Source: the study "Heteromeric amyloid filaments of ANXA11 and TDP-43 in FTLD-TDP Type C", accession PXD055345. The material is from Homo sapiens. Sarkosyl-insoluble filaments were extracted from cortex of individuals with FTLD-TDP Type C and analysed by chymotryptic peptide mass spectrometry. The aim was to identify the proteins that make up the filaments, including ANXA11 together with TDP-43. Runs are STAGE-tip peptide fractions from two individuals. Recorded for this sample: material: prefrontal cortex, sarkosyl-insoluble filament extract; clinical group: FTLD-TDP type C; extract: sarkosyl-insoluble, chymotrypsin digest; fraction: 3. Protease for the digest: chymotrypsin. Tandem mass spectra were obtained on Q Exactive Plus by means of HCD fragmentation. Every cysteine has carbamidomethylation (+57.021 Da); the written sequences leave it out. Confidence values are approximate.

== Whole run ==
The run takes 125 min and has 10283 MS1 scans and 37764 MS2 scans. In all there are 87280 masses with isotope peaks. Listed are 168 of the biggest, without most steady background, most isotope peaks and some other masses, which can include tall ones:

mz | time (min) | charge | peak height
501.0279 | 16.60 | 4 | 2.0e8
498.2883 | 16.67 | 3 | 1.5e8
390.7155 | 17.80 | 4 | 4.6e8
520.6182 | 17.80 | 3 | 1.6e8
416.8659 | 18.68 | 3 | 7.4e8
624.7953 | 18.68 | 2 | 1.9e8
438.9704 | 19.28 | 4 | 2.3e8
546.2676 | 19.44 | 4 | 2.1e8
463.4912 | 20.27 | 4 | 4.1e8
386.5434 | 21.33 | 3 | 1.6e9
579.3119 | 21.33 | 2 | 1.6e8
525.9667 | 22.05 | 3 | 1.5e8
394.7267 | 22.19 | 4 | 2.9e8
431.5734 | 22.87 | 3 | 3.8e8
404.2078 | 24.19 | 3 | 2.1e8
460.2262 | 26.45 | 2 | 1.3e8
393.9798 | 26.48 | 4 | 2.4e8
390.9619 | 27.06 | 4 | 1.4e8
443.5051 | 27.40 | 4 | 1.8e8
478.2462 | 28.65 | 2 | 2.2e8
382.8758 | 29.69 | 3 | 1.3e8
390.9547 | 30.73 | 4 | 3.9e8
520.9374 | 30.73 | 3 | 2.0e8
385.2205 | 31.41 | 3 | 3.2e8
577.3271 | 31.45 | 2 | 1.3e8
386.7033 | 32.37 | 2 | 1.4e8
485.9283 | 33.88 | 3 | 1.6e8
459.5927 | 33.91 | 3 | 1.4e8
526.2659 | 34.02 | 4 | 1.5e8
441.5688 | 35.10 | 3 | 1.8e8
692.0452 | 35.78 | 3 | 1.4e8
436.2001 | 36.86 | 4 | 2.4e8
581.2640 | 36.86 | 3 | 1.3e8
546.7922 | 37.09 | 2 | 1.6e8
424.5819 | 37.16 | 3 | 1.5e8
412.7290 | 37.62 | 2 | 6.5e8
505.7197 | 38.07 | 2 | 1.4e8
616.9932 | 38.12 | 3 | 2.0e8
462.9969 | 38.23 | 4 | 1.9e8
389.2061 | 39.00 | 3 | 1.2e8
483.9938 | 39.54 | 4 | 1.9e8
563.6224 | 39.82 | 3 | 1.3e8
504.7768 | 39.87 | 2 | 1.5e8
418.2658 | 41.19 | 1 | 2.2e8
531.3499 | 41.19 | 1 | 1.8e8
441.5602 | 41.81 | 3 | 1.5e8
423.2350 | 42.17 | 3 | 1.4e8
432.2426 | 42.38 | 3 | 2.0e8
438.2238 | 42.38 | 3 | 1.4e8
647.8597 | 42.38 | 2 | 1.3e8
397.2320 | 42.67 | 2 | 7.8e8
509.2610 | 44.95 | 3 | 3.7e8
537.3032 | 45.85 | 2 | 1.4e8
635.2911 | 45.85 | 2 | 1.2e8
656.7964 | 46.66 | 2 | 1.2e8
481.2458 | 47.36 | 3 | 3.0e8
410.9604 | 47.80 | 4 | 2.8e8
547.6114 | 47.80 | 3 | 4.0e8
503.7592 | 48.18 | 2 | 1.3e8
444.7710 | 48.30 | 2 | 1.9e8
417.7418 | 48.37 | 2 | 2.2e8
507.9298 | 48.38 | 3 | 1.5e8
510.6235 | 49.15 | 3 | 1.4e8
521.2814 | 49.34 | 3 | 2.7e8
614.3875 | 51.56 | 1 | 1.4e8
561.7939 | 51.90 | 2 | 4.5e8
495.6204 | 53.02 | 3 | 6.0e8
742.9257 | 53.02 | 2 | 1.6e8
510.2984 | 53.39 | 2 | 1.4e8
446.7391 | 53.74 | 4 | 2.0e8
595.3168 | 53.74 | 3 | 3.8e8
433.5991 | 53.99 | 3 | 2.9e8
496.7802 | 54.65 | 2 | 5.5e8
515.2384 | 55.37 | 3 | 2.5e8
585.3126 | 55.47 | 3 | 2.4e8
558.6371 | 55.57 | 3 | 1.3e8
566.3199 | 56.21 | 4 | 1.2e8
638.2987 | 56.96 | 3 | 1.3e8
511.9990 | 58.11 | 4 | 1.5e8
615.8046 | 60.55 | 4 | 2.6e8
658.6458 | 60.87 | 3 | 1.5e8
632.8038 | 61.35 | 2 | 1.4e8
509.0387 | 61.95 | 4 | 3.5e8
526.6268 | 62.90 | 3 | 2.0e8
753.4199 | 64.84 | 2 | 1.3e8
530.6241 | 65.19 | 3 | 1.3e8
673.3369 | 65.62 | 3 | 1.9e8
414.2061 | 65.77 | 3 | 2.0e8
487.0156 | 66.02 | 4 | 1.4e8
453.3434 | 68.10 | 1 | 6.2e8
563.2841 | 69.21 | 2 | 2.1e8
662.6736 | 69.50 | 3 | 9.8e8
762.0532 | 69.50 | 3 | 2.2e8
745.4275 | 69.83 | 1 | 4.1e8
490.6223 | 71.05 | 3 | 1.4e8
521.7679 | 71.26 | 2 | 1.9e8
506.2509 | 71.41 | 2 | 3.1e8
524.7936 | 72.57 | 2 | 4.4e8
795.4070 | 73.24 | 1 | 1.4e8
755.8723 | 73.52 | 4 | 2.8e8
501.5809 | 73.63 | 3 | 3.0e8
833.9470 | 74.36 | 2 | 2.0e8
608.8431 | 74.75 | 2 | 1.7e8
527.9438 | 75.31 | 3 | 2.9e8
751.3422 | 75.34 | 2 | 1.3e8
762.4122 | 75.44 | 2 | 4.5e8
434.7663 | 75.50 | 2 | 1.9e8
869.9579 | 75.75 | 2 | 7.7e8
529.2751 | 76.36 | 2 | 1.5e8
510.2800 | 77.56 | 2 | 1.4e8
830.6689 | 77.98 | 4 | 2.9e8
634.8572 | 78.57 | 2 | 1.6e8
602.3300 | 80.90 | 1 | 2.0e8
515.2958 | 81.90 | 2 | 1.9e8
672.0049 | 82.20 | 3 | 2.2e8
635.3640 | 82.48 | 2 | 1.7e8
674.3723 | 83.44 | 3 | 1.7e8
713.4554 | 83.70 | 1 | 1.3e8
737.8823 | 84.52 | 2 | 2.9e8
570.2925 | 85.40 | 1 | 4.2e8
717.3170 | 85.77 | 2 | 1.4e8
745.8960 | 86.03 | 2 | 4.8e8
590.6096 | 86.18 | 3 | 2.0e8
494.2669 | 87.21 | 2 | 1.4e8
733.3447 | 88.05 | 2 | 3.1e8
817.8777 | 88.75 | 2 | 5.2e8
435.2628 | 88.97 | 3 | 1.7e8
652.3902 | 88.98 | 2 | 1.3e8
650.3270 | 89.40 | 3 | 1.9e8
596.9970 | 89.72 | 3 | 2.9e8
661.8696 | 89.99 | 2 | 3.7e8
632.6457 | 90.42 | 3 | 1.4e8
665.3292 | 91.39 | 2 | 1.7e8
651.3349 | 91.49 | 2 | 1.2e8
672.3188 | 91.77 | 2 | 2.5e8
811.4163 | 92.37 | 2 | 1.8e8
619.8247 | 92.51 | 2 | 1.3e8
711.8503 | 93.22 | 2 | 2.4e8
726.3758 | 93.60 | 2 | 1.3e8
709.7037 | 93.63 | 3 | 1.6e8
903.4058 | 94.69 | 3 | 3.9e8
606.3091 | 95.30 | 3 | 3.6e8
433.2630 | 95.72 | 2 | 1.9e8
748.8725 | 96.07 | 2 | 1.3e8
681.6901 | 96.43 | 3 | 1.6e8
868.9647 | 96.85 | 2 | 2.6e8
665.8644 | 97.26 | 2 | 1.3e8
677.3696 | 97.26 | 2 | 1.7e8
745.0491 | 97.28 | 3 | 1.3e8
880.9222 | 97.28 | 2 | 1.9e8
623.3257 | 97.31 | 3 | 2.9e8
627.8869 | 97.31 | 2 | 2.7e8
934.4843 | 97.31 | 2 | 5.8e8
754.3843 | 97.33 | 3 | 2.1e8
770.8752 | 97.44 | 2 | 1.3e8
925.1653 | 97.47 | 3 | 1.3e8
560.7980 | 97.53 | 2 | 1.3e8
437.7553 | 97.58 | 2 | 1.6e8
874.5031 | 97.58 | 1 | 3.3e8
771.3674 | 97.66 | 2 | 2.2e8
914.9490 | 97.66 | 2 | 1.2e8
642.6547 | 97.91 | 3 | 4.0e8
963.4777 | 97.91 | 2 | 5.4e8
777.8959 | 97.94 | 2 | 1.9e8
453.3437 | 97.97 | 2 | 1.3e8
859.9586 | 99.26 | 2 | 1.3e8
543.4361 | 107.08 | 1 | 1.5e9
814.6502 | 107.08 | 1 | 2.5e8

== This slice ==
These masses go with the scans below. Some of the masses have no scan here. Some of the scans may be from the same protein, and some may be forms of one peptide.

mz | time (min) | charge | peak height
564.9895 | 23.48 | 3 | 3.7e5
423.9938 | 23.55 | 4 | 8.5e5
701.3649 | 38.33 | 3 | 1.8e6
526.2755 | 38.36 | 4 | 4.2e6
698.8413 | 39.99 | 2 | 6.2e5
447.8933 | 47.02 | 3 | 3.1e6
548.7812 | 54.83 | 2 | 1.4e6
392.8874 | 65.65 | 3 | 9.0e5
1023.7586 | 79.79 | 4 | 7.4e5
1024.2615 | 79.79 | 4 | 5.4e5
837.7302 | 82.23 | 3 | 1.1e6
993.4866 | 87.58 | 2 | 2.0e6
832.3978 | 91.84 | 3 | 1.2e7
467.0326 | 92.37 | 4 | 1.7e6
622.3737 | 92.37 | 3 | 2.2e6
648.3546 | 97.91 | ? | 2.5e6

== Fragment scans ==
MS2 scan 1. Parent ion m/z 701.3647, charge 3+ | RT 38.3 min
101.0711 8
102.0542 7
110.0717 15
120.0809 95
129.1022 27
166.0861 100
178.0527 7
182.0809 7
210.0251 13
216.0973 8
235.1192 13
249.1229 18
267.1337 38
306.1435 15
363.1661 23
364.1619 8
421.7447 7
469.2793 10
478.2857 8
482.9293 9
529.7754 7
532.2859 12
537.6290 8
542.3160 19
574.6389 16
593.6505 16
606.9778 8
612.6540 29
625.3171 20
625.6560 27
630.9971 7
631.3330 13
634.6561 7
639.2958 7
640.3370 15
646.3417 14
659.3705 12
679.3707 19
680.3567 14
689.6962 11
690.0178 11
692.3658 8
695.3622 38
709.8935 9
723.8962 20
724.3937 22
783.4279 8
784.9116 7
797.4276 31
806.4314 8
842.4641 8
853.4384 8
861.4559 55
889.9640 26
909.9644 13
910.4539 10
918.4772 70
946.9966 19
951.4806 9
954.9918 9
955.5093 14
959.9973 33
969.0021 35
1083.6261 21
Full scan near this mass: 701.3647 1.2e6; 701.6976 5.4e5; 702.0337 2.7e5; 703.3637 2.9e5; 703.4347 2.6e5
What each peak is: 166.0861 [y1 +F], 267.1337 [y2 +T], 421.7447 [b8^2], 478.2857 [b9^2 +L], 1083.6261 [b10 +Q], 542.3160 [b10^2], 659.3705 [b12^2 +PH], 723.8962 [b13^2 +E], 797.4276 [b14^2 +F], 861.4559 [b15^2 +Q], 889.9640 [b16^2 +G], 918.4772 [b17^2 +G], 969.0021 [b18^2 +T], 249.1229 [y2-H2O], 306.1435 [y3-H2O], 363.1661 [y4-H2O], 640.3370 [b6-NH3], 469.2793 [b9-H2O^2], 909.9644 [b17-NH3^2], 959.9973 [b18-H2O^2], 695.3622 [parent-H2O^3], 216.0973 [internal-GGT], 235.1192 [internal-PH], 364.1619 [internal-PHE], 101.0711 [immonium Q], 102.0542 [immonium E], 110.0717 [immonium H], 120.0809 [immonium F], 724.3937 [b13^2 isotope]
Interpretation: ATKAREGKLQPHEFQGGTF 99%

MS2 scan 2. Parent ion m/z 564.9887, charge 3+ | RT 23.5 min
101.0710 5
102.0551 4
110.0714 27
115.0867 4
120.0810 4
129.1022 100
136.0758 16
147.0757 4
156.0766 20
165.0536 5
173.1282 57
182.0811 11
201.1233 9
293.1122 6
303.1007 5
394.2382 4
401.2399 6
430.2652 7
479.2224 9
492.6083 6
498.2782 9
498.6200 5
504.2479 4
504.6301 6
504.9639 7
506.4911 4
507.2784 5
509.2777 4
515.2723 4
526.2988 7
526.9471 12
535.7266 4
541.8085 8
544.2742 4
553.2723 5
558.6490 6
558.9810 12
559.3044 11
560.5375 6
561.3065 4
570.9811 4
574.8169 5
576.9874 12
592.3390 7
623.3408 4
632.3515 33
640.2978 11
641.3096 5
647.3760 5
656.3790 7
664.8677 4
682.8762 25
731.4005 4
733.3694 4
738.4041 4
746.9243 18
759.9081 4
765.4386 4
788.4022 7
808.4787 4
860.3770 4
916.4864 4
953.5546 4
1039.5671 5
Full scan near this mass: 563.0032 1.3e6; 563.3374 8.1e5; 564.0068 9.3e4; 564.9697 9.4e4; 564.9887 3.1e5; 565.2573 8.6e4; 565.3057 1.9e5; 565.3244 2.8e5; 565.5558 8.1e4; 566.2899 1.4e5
What each peak is: 182.0811 [y1 +Y], 632.3515 [y10^2], 682.8762 [y11^2 +T], 746.9243 [y12^2 +K], 201.1233 [b2 +SL], 430.2652 [b4 +KT], 507.2784 [b9^2], 293.1122 [y2-H2O], 574.8169 [y9-H2O^2], 623.3408 [y10-H2O^2], 738.4041 [b7-H2O], 498.2782 [b9-H2O^2], 173.1282 [a2], 558.9810 [parent-H2O^3], 101.0710 [immonium Q], 102.0551 [immonium E], 136.0758 [immonium Y]
Interpretation: SLKTPQTEKKLKEY 90%

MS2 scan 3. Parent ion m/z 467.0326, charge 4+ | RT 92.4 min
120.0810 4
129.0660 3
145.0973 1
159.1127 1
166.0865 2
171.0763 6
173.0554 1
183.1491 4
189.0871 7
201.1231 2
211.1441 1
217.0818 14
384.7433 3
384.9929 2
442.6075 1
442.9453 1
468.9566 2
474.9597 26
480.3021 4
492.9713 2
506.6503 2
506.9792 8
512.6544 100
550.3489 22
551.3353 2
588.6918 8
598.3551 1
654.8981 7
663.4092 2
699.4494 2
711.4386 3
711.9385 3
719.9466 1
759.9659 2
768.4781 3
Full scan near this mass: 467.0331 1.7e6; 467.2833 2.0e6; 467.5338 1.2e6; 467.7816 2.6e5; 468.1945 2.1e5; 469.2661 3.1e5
What each peak is: 699.4494 [y6], 663.4092 [y11^2], 442.6075 [y11^3], 719.9466 [y12^2 +I], 480.3021 [y12^3], 768.4781 [y13^2 +P], 512.6544 [y13^3], 384.7433 [y13^4], 550.3489 [y14^3 +I], 588.6918 [y15^3 +D], 217.0818 [b2 +TD], 654.8981 [y11-NH3^2], 711.4386 [y12-NH3^2], 759.9659 [y13-NH3^2], 189.0871 [a2], 183.1491 [internal-IP-CO], 201.1231 [internal-IS], 211.1441 [internal-IP], 384.9929 [y13^4 isotope], 442.9453 [y11^3 isotope], 711.9385 [y12-NH3^2 isotope]
Interpretation: TDIPISNIRRVIAQRL 90%

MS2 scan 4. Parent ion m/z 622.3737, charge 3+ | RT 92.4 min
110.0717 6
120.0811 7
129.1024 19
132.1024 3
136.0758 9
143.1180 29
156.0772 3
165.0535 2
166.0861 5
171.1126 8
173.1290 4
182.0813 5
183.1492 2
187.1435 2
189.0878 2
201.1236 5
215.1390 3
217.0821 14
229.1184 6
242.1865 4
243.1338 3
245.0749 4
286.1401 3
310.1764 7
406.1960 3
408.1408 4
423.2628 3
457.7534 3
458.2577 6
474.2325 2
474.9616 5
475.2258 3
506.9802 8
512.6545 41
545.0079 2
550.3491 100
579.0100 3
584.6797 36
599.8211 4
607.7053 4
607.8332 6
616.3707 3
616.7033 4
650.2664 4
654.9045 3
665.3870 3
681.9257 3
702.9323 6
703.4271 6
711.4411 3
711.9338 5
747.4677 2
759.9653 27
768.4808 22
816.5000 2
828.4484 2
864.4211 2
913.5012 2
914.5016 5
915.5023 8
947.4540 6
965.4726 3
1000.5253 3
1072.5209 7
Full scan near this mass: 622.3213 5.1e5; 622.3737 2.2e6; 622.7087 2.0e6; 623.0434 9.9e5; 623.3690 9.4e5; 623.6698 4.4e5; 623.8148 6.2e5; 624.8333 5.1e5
Same neutral mass as scan 3, at another charge and at about the same time. Shared peaks include scan 3's b2, y13^2, y13^3 and y14^3.
What each peak is: 132.1024 [y1 +L], 768.4808 [y13^2], 512.6545 [y13^3], 550.3491 [y14^3 +I], 217.0821 [b2 +TD], 654.9045 [y11-NH3^2], 711.4411 [y12-NH3^2], 759.9653 [y13-NH3^2], 816.5000 [y14-NH3^2], 189.0878 [a2], 616.3707 [parent-H2O^3], 616.7033 [parent-NH3^3]
Interpretation: TDIPISNIRRVIAQRL 60%; anything else 40%

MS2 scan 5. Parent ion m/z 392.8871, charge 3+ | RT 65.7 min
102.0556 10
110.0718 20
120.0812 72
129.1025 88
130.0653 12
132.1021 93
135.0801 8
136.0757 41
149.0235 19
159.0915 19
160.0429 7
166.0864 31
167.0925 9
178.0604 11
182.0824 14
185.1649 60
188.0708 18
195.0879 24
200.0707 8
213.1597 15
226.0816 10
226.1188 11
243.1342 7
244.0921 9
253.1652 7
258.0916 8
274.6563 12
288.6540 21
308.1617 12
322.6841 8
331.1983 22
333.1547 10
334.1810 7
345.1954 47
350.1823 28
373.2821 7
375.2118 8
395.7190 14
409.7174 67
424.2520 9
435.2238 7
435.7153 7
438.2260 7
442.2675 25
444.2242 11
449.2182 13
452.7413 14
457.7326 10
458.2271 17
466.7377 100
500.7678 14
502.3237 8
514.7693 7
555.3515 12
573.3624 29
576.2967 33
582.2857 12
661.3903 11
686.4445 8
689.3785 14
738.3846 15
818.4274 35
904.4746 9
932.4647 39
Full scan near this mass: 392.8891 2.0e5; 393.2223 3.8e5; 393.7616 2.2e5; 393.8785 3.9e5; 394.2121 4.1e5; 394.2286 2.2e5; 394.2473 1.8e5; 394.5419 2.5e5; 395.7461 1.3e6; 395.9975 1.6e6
What each peak is: 132.1021 [y1 +L], 195.0879 [b2 +GH], 576.2967 [b5 +RPQ], 288.6540 [b5^2], 689.3785 [b6 +L], 345.1954 [b6^2], 818.4274 [b7 +E], 409.7174 [b7^2], 932.4647 [b8 +N], 466.7377 [b8^2], 457.7326 [b8-H2O^2], 458.2271 [b8-NH3^2], 514.7693 [b9-NH3^2], 167.0925 [a2], 661.3903 [a6], 904.4746 [a8], 582.2857 [internal-PQLEN], 102.0556 [immonium E], 110.0718 [immonium H]
Interpretation: GHRPQLENLL 99%

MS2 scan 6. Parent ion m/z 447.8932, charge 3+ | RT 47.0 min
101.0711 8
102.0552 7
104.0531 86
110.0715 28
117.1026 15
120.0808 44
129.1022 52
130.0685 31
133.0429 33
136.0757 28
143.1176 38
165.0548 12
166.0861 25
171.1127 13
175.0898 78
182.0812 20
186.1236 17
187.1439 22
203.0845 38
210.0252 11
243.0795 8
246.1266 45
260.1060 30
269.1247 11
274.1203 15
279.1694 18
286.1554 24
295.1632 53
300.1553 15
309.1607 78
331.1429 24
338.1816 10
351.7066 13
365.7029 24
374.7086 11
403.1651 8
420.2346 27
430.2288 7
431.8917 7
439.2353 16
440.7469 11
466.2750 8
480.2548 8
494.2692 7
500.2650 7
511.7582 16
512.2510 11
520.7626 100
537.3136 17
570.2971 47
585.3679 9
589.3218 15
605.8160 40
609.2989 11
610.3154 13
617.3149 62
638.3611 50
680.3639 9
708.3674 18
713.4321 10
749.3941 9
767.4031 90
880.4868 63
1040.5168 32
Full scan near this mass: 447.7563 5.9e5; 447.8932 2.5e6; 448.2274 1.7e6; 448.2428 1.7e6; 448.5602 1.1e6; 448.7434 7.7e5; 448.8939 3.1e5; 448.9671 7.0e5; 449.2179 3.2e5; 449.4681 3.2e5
What each peak is: 182.0812 [y1 +Y], 338.1816 [y2 +R], 466.2750 [y3 +K], 537.3136 [y4 +A], 638.3611 [y5 +T], 767.4031 [y6 +E], 880.4868 [y7 +I], 440.7469 [y7^2], 1040.5168 [y8 +C], 520.7626 [y8^2], 570.2971 [y9^2 +V], 605.8160 [y10^2 +A], 203.0845 [b2 +MA], 749.3941 [y6-H2O], 511.7582 [y8-H2O^2], 512.2510 [y8-NH3^2], 175.0898 [a2], 143.1176 [internal-AV-CO], 171.1127 [internal-AV], 246.1266 [internal-CI-CO], 260.1060 [internal-VC], 274.1203 [internal-CI], 331.1429 [internal-AVC], 403.1651 [internal-CIE], 430.2288 [internal-ETAK], 102.0552 [immonium E], 104.0531 [immonium M], 133.0429 [immonium C(cam)], 136.0757 [immonium Y]
Interpretation: MAVCIETAKRY 99%

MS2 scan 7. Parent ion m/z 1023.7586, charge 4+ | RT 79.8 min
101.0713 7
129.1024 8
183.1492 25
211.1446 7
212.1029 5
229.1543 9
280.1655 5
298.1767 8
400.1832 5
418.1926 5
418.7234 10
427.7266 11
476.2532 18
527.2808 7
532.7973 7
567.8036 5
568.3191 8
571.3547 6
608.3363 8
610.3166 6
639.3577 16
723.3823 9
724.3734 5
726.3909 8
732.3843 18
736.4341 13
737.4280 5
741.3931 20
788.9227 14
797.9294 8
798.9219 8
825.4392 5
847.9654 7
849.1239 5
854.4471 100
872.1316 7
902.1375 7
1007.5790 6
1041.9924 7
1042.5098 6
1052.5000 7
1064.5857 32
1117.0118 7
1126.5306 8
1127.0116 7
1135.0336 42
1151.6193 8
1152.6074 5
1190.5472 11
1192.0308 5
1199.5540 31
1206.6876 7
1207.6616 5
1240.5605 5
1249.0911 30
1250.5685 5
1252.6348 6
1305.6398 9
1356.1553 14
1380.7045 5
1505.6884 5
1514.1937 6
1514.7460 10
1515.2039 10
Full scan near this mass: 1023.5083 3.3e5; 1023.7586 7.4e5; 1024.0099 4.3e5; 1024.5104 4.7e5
What each peak is: 608.3363 [y5], 736.4341 [y6 +K], 1007.5790 [y9 +SAI], 1206.6876 [y11 +QA], 798.9219 [y15^2], 1041.9924 [y19^2], 1135.0336 [y21^2 +GE], 1199.5540 [y22^2 +E], 1249.0911 [y23^2 +V], 1305.6398 [y24^2 +L], 1356.1553 [y25^2 +T], 212.1029 [b2 +NP], 568.3191 [b5 +RTV], 639.3577 [b6 +A], 726.3909 [b7 +S], 854.4471 [b8 +Q], 427.7266 [b8^2], 476.2532 [b9^2 +P], 1064.5857 [b10 +I], 532.7973 [b10^2], 1151.6193 [b11 +S], 1380.7045 [b13 +TQ], 741.3931 [b14^2 +T], 797.9294 [b15^2 +L], 1126.5306 [y21-NH3^2], 1190.5472 [y22-H2O^2], 1240.5605 [y23-NH3^2], 418.7234 [b8-H2O^2], 567.8036 [b11-NH3^2], 732.3843 [b14-H2O^2], 788.9227 [b15-H2O^2], 183.1492 [internal-PI-CO], 211.1446 [internal-PI], 280.1655 [internal-PIS-H2O], 298.1767 [internal-PIS], 418.1926 [internal-STQT], 527.2808 [internal-PISTQ], 101.0713 [immonium Q]
Interpretation: NPRTVASQPISTQTLVEGENDEQSSTDQASAIKTKNVF with an M+1 precursor 99%

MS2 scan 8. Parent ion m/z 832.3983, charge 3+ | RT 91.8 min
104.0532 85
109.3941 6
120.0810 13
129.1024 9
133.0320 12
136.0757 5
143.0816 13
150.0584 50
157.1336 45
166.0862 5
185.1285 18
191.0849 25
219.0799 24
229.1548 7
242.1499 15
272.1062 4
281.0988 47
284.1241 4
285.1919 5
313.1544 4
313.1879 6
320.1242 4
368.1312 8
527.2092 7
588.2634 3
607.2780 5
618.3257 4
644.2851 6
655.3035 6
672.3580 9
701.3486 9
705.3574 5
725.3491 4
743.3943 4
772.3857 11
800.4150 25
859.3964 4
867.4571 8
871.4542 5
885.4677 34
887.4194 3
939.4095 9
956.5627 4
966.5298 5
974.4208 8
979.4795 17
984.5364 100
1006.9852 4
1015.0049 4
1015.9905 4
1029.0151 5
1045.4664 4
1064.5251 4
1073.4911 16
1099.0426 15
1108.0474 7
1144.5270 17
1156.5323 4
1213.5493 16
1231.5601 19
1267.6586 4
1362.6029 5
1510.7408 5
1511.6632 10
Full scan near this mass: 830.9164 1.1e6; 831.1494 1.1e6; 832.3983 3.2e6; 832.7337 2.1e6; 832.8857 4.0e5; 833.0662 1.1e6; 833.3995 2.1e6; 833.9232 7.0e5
What each peak is: 150.0584 [y1 +M], 281.0988 [y2 +M], 368.1312 [y3 +S], 1511.6632 [y14], 185.1285 [b2 +AI], 242.1499 [b3 +G], 313.1879 [b4 +A], 644.2851 [b7 +SED], 772.3857 [b8 +K], 885.4677 [b9 +L], 984.5364 [b10 +V], 1267.6586 [b13 +PAD], 1510.7408 [b15 +NE], 979.4795 [b19^2], 1029.0151 [b20^2 +V], 1064.5251 [b21^2 +A], 1108.0474 [b22^2 +S], 867.4571 [b9-H2O], 966.5298 [b10-H2O], 1099.0426 [b22-H2O^2], 157.1336 [a2], 285.1919 [a4], 191.0849 [internal-SM-CO], 219.0799 [internal-SM], 284.1241 [internal-PAD], 320.1242 [internal-GFD], 527.2092 [internal-PADNE], 655.3035 [internal-PADNEK], 104.0532 [immonium M], 120.0810 [immonium F]
Interpretation: AIGASEDKLVPADNEKGFDVASMM 99%

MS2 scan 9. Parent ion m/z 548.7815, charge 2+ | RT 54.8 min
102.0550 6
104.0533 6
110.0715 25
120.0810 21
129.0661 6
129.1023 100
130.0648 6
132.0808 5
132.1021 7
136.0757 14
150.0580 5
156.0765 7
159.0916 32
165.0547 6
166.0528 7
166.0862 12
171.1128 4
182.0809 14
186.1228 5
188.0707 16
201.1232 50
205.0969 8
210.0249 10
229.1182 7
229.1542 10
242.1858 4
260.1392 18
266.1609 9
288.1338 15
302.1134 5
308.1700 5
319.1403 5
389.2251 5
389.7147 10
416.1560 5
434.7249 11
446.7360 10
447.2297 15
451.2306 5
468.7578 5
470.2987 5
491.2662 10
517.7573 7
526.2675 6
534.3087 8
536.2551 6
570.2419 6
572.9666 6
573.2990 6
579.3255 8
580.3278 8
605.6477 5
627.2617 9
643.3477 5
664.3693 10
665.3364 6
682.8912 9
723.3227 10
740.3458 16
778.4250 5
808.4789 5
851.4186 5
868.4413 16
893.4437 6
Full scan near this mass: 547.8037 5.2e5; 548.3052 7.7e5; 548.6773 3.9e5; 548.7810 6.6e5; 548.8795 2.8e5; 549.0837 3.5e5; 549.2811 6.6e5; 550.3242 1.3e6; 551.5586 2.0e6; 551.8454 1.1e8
What each peak is: 205.0969 [y1 +W], 319.1403 [y2 +N], 570.2419 [y4 +HN], 627.2617 [y5 +G], 740.3458 [y6 +L], 868.4413 [y7 +K], 434.7249 [y7^2], 491.2662 [y8^2 +L], 229.1182 [b2 +DL], 470.2987 [b4 +KL], 778.4250 [b7 +GHN], 389.7147 [b7^2], 446.7360 [b8^2 +N], 302.1134 [y2-NH3], 416.1560 [y3-NH3], 723.3227 [y6-NH3], 851.4186 [y7-NH3], 201.1232 [a2], 308.1700 [internal-LGH], 110.0715 [immonium H], 159.0916 [immonium W]
Interpretation: DLKLGHNNW 99%

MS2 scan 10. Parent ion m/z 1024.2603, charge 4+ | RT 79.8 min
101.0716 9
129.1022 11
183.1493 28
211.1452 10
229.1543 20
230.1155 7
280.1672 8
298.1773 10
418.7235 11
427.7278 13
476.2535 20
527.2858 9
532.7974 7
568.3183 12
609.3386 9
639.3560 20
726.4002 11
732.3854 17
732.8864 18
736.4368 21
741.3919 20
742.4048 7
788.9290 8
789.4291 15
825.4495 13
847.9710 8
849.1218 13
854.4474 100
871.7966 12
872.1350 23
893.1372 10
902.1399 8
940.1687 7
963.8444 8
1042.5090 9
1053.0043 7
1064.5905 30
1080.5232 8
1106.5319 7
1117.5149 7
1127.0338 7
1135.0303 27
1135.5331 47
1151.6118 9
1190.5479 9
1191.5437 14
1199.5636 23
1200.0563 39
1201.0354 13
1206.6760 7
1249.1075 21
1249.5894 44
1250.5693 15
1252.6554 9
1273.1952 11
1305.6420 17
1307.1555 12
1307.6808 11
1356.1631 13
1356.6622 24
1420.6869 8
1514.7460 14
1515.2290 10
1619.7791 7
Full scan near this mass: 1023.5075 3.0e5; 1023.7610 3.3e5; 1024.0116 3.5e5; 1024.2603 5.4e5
What each peak is: 736.4368 [y6], 1206.6760 [y11], 1106.5319 [y20^2], 1135.0303 [y21^2 +G], 1199.5636 [y22^2 +E], 1249.1075 [y23^2 +V], 1305.6420 [y24^2 +L], 1356.1631 [y25^2 +T], 568.3183 [b5], 639.3560 [b6 +A], 726.4002 [b7 +S], 854.4474 [b8 +Q], 427.7278 [b8^2], 476.2535 [b9^2 +P], 1064.5905 [b10 +I], 532.7974 [b10^2], 1151.6118 [b11 +S], 1252.6554 [b12 +T], 741.3919 [b14^2 +QT], 1190.5479 [y22-H2O^2], 418.7235 [b8-H2O^2], 732.3854 [b14-H2O^2], 732.8864 [b14-NH3^2], 788.9290 [b15-H2O^2], 789.4291 [b15-NH3^2], 183.1493 [internal-PI-CO], 211.1452 [internal-PI], 230.1155 [internal-TQ], 280.1672 [internal-PIS-H2O], 298.1773 [internal-PIS], 527.2858 [internal-PISTQ], 101.0716 [immonium Q], 1135.5331 [y21^2 isotope], 1200.0563 [y22^2 isotope], 1356.6622 [y25^2 isotope]
Interpretation: NPRTVASQPISTQTLVEGENDEQSSTDQASAIKTKNVF with an M+3 precursor 70%; NPRTVASQPISTQTLVEGEN[Deamidated]DEQSSTDQASAIKTKNVF with an M+2 precursor 10%; anything else 20%
The extra dalton could be deamidation or an isotope peak.

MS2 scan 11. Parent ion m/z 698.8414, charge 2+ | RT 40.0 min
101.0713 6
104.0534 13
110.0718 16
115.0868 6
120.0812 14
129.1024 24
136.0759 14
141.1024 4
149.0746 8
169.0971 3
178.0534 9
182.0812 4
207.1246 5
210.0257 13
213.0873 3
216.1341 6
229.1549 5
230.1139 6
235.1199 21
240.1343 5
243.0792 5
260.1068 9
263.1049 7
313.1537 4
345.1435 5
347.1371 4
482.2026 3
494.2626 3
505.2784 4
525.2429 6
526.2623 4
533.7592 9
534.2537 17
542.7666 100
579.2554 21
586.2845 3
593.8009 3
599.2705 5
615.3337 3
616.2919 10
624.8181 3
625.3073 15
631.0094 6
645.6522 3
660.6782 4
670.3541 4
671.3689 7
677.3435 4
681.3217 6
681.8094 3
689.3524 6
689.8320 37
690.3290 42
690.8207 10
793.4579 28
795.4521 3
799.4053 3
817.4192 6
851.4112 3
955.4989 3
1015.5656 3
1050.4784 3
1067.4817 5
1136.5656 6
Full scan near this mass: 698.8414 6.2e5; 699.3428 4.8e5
What each peak is: 182.0812 [y1 +Y], 345.1435 [y2 +Y], 482.2026 [y3 +H], 579.2554 [y4 +P], 1136.5656 [y9], 260.1068 [b2 +MQ], 347.1371 [b3 +S], 817.4192 [b7], 526.2623 [b9^2 +PH], 243.0792 [b2-NH3], 799.4053 [b7-H2O], 689.8320 [parent-NH3^2], 101.0713 [immonium Q], 104.0534 [immonium M], 110.0718 [immonium H], 136.0759 [immonium Y], 690.3290 [parent-NH3^2 isotope]
Interpretation: MQSKQTIPHYY with an M+1 precursor 90%

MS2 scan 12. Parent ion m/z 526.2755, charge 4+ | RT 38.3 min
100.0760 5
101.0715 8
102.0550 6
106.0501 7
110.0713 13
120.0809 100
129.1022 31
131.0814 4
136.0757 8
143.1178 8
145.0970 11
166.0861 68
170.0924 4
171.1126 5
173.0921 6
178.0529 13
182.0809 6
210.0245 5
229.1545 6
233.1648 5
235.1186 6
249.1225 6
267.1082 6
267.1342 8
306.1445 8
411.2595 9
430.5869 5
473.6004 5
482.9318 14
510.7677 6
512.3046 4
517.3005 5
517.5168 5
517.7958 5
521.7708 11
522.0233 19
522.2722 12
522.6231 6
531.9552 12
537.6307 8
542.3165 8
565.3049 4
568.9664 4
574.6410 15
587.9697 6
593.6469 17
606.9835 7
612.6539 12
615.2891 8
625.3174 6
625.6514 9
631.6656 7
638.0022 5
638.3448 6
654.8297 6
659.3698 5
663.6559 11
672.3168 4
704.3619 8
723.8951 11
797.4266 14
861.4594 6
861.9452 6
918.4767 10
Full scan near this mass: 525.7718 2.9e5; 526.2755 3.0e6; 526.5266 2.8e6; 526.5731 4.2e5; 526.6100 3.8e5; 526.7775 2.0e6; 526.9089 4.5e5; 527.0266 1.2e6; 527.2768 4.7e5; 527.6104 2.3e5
Same neutral mass as scan 1, in a different charge state and at about the same time. The peaks in common include scan 1's b10^2, b12^2, b13^2, b14^2, b15^2, b17^2, y1 and y2.
What each peak is: 166.0861 [y1 +F], 267.1342 [y2 +T], 173.0921 [b2 +AT], 542.3165 [b10^2], 659.3698 [b12^2 +PH], 723.8951 [b13^2 +E], 482.9318 [b13^3], 797.4266 [b14^2 +F], 531.9552 [b14^3], 861.4594 [b15^2 +Q], 574.6410 [b15^3], 593.6469 [b16^3 +G], 918.4767 [b17^2 +G], 612.6539 [b17^3], 249.1225 [y2-H2O], 306.1445 [y3-H2O], 145.0970 [a2], 521.7708 [parent-H2O^4], 522.0233 [parent-NH3^4], 235.1186 [internal-PH], 267.1082 [internal-HE], 101.0715 [immonium Q], 102.0550 [immonium E], 110.0713 [immonium H], 120.0809 [immonium F], 522.2722 [parent-NH3^4 isotope]
Interpretation: ATKAREGKLQPHEFQGGTF 99%

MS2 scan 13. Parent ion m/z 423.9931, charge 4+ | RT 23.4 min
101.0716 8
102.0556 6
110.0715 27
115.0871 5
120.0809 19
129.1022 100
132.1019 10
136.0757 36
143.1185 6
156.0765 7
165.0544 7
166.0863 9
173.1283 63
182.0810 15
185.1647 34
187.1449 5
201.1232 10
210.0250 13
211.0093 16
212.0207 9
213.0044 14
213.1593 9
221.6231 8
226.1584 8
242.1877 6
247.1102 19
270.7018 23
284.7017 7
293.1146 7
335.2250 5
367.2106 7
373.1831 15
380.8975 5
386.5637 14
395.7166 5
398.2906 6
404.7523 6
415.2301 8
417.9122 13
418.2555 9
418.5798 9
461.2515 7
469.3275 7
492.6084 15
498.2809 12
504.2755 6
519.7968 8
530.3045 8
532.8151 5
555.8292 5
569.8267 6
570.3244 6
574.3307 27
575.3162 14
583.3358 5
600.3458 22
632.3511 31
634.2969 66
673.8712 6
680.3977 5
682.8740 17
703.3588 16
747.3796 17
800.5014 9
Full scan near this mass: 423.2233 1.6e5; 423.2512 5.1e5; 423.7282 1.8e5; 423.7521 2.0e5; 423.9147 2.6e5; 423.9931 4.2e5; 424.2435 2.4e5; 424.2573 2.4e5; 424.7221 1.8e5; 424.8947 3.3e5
The same neutral mass as scan 2, in a different charge state and at about the same time. Shared peaks include that scan's b2, y1, y10^2 and y11^2.
What each peak is: 182.0810 [y1 +Y], 680.3977 [y5], 404.7523 [y6^2 +K], 519.7968 [y8^2 +TE], 632.3511 [y10^2 +PQ], 682.8740 [y11^2 +T], 498.2809 [y12^3 +K], 201.1232 [b2 +SL], 293.1146 [y2-H2O], 575.3162 [y9-NH3^2], 673.8712 [y11-H2O^2], 173.1283 [a2], 101.0716 [immonium Q], 102.0556 [immonium E], 136.0757 [immonium Y]
Interpretation: SLKTPQTEKKLKEY 99%

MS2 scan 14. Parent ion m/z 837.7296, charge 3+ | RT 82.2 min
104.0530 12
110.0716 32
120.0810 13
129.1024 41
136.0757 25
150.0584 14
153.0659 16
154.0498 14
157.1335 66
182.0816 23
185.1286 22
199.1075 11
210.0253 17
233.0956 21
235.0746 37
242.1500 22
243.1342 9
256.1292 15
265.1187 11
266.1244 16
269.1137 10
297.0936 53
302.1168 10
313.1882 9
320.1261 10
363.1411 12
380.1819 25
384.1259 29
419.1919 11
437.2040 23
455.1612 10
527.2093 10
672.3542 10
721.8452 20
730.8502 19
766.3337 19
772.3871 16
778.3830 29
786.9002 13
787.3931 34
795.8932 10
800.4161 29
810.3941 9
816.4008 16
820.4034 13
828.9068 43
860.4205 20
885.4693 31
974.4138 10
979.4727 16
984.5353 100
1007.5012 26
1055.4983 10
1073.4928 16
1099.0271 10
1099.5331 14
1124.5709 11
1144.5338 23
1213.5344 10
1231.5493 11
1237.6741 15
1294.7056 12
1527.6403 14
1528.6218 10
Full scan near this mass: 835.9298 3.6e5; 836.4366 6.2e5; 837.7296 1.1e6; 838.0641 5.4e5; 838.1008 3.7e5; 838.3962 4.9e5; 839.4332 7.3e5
Compared with scan 8, this peptide measures about 15.99 Da heavier. Recurring here: scan 8's b2, b3, b4, b8, b9, b10, b19^2 and y1. Moved by the same mass: scan 8's y2 to 297.0936, y3 to 384.1259, y14 to 1527.6403.
What each peak is: 150.0584 [y1 +M], 297.0936 [y2 +M[Oxidation]], 384.1259 [y3 +S], 455.1612 [y4 +A], 1527.6403 [y14], 185.1286 [b2 +AI], 242.1500 [b3 +G], 313.1882 [b4 +A], 772.3871 [b8], 885.4693 [b9 +L], 984.5353 [b10 +V], 979.4727 [b19^2], 233.0956 [y2-CH4SO], 320.1261 [y3-CH4SO], 1099.5331 [b22-NH3^2], 157.1335 [a2], 816.4008 [parent-CH4SO^3], 419.1919 [internal-GFDV], 527.2093 [internal-PADNE], 104.0530 [immonium M], 120.0810 [immonium F]
Interpretation: AIGASEDKLVPADNEKGFDVASM[Oxidation]M 85%; AIGASEDKLVPADNEKGFDVASMM[Oxidation] 5%
The doubt is over which residue is modified.

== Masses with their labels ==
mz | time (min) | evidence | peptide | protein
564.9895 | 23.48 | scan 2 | SLKTPQTEKKLKEY | UBR4
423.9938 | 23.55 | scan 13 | SLKTPQTEKKLKEY | UBR4
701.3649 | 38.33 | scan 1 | ATKAREGKLQPHEFQGGTF | DLAT
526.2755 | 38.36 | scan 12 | ATKAREGKLQPHEFQGGTF | DLAT
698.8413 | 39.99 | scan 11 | MQSKQTIPHYY with an M+1 precursor | DLAT
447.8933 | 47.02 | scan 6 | MAVCIETAKRY | UBR4
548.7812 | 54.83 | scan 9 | DLKLGHNNW | UBR4
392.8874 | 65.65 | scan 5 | GHRPQLENLL | UBR4
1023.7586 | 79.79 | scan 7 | NPRTVASQPISTQTLVEGENDEQSSTDQASAIKTKNVF with an M+1 precursor | UBR4
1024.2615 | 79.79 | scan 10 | NPRTVASQPISTQTLVEGENDEQSSTDQASAIKTKNVF with an M+3 precursor (uncertain) | UBR4
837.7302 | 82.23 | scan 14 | AIGASEDKLVPADNEKGFDVASM[Oxidation]M (site uncertain) | DLAT
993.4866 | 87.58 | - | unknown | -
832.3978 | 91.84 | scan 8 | AIGASEDKLVPADNEKGFDVASMM | DLAT
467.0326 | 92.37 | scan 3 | TDIPISNIRRVIAQRL | DLAT
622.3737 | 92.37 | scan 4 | TDIPISNIRRVIAQRL (uncertain) | DLAT, if the peptide is right
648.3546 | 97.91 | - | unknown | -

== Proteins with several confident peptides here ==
- Scans 1, 3, 8, 11, 12 and 14: 4 peptides of Dihydrolipoyllysine-residue acetyltransferase component of pyruvate dehydrogenase complex, mitochondrial (DLAT, P10515). These scans cover residues 421-447, 545-563 and 589-612 of its 647 residues. Scan 4 may belong here too.
- Scans 2, 5, 6, 7, 9, 10 and 13: 5 peptides of E3 ubiquitin-protein ligase UBR4 (UBR4, Q5T4S7). These scans cover residues 202-239, 3476-3489, 3755-3764, 4120-4128 and 4310-4320 of its 5183 residues.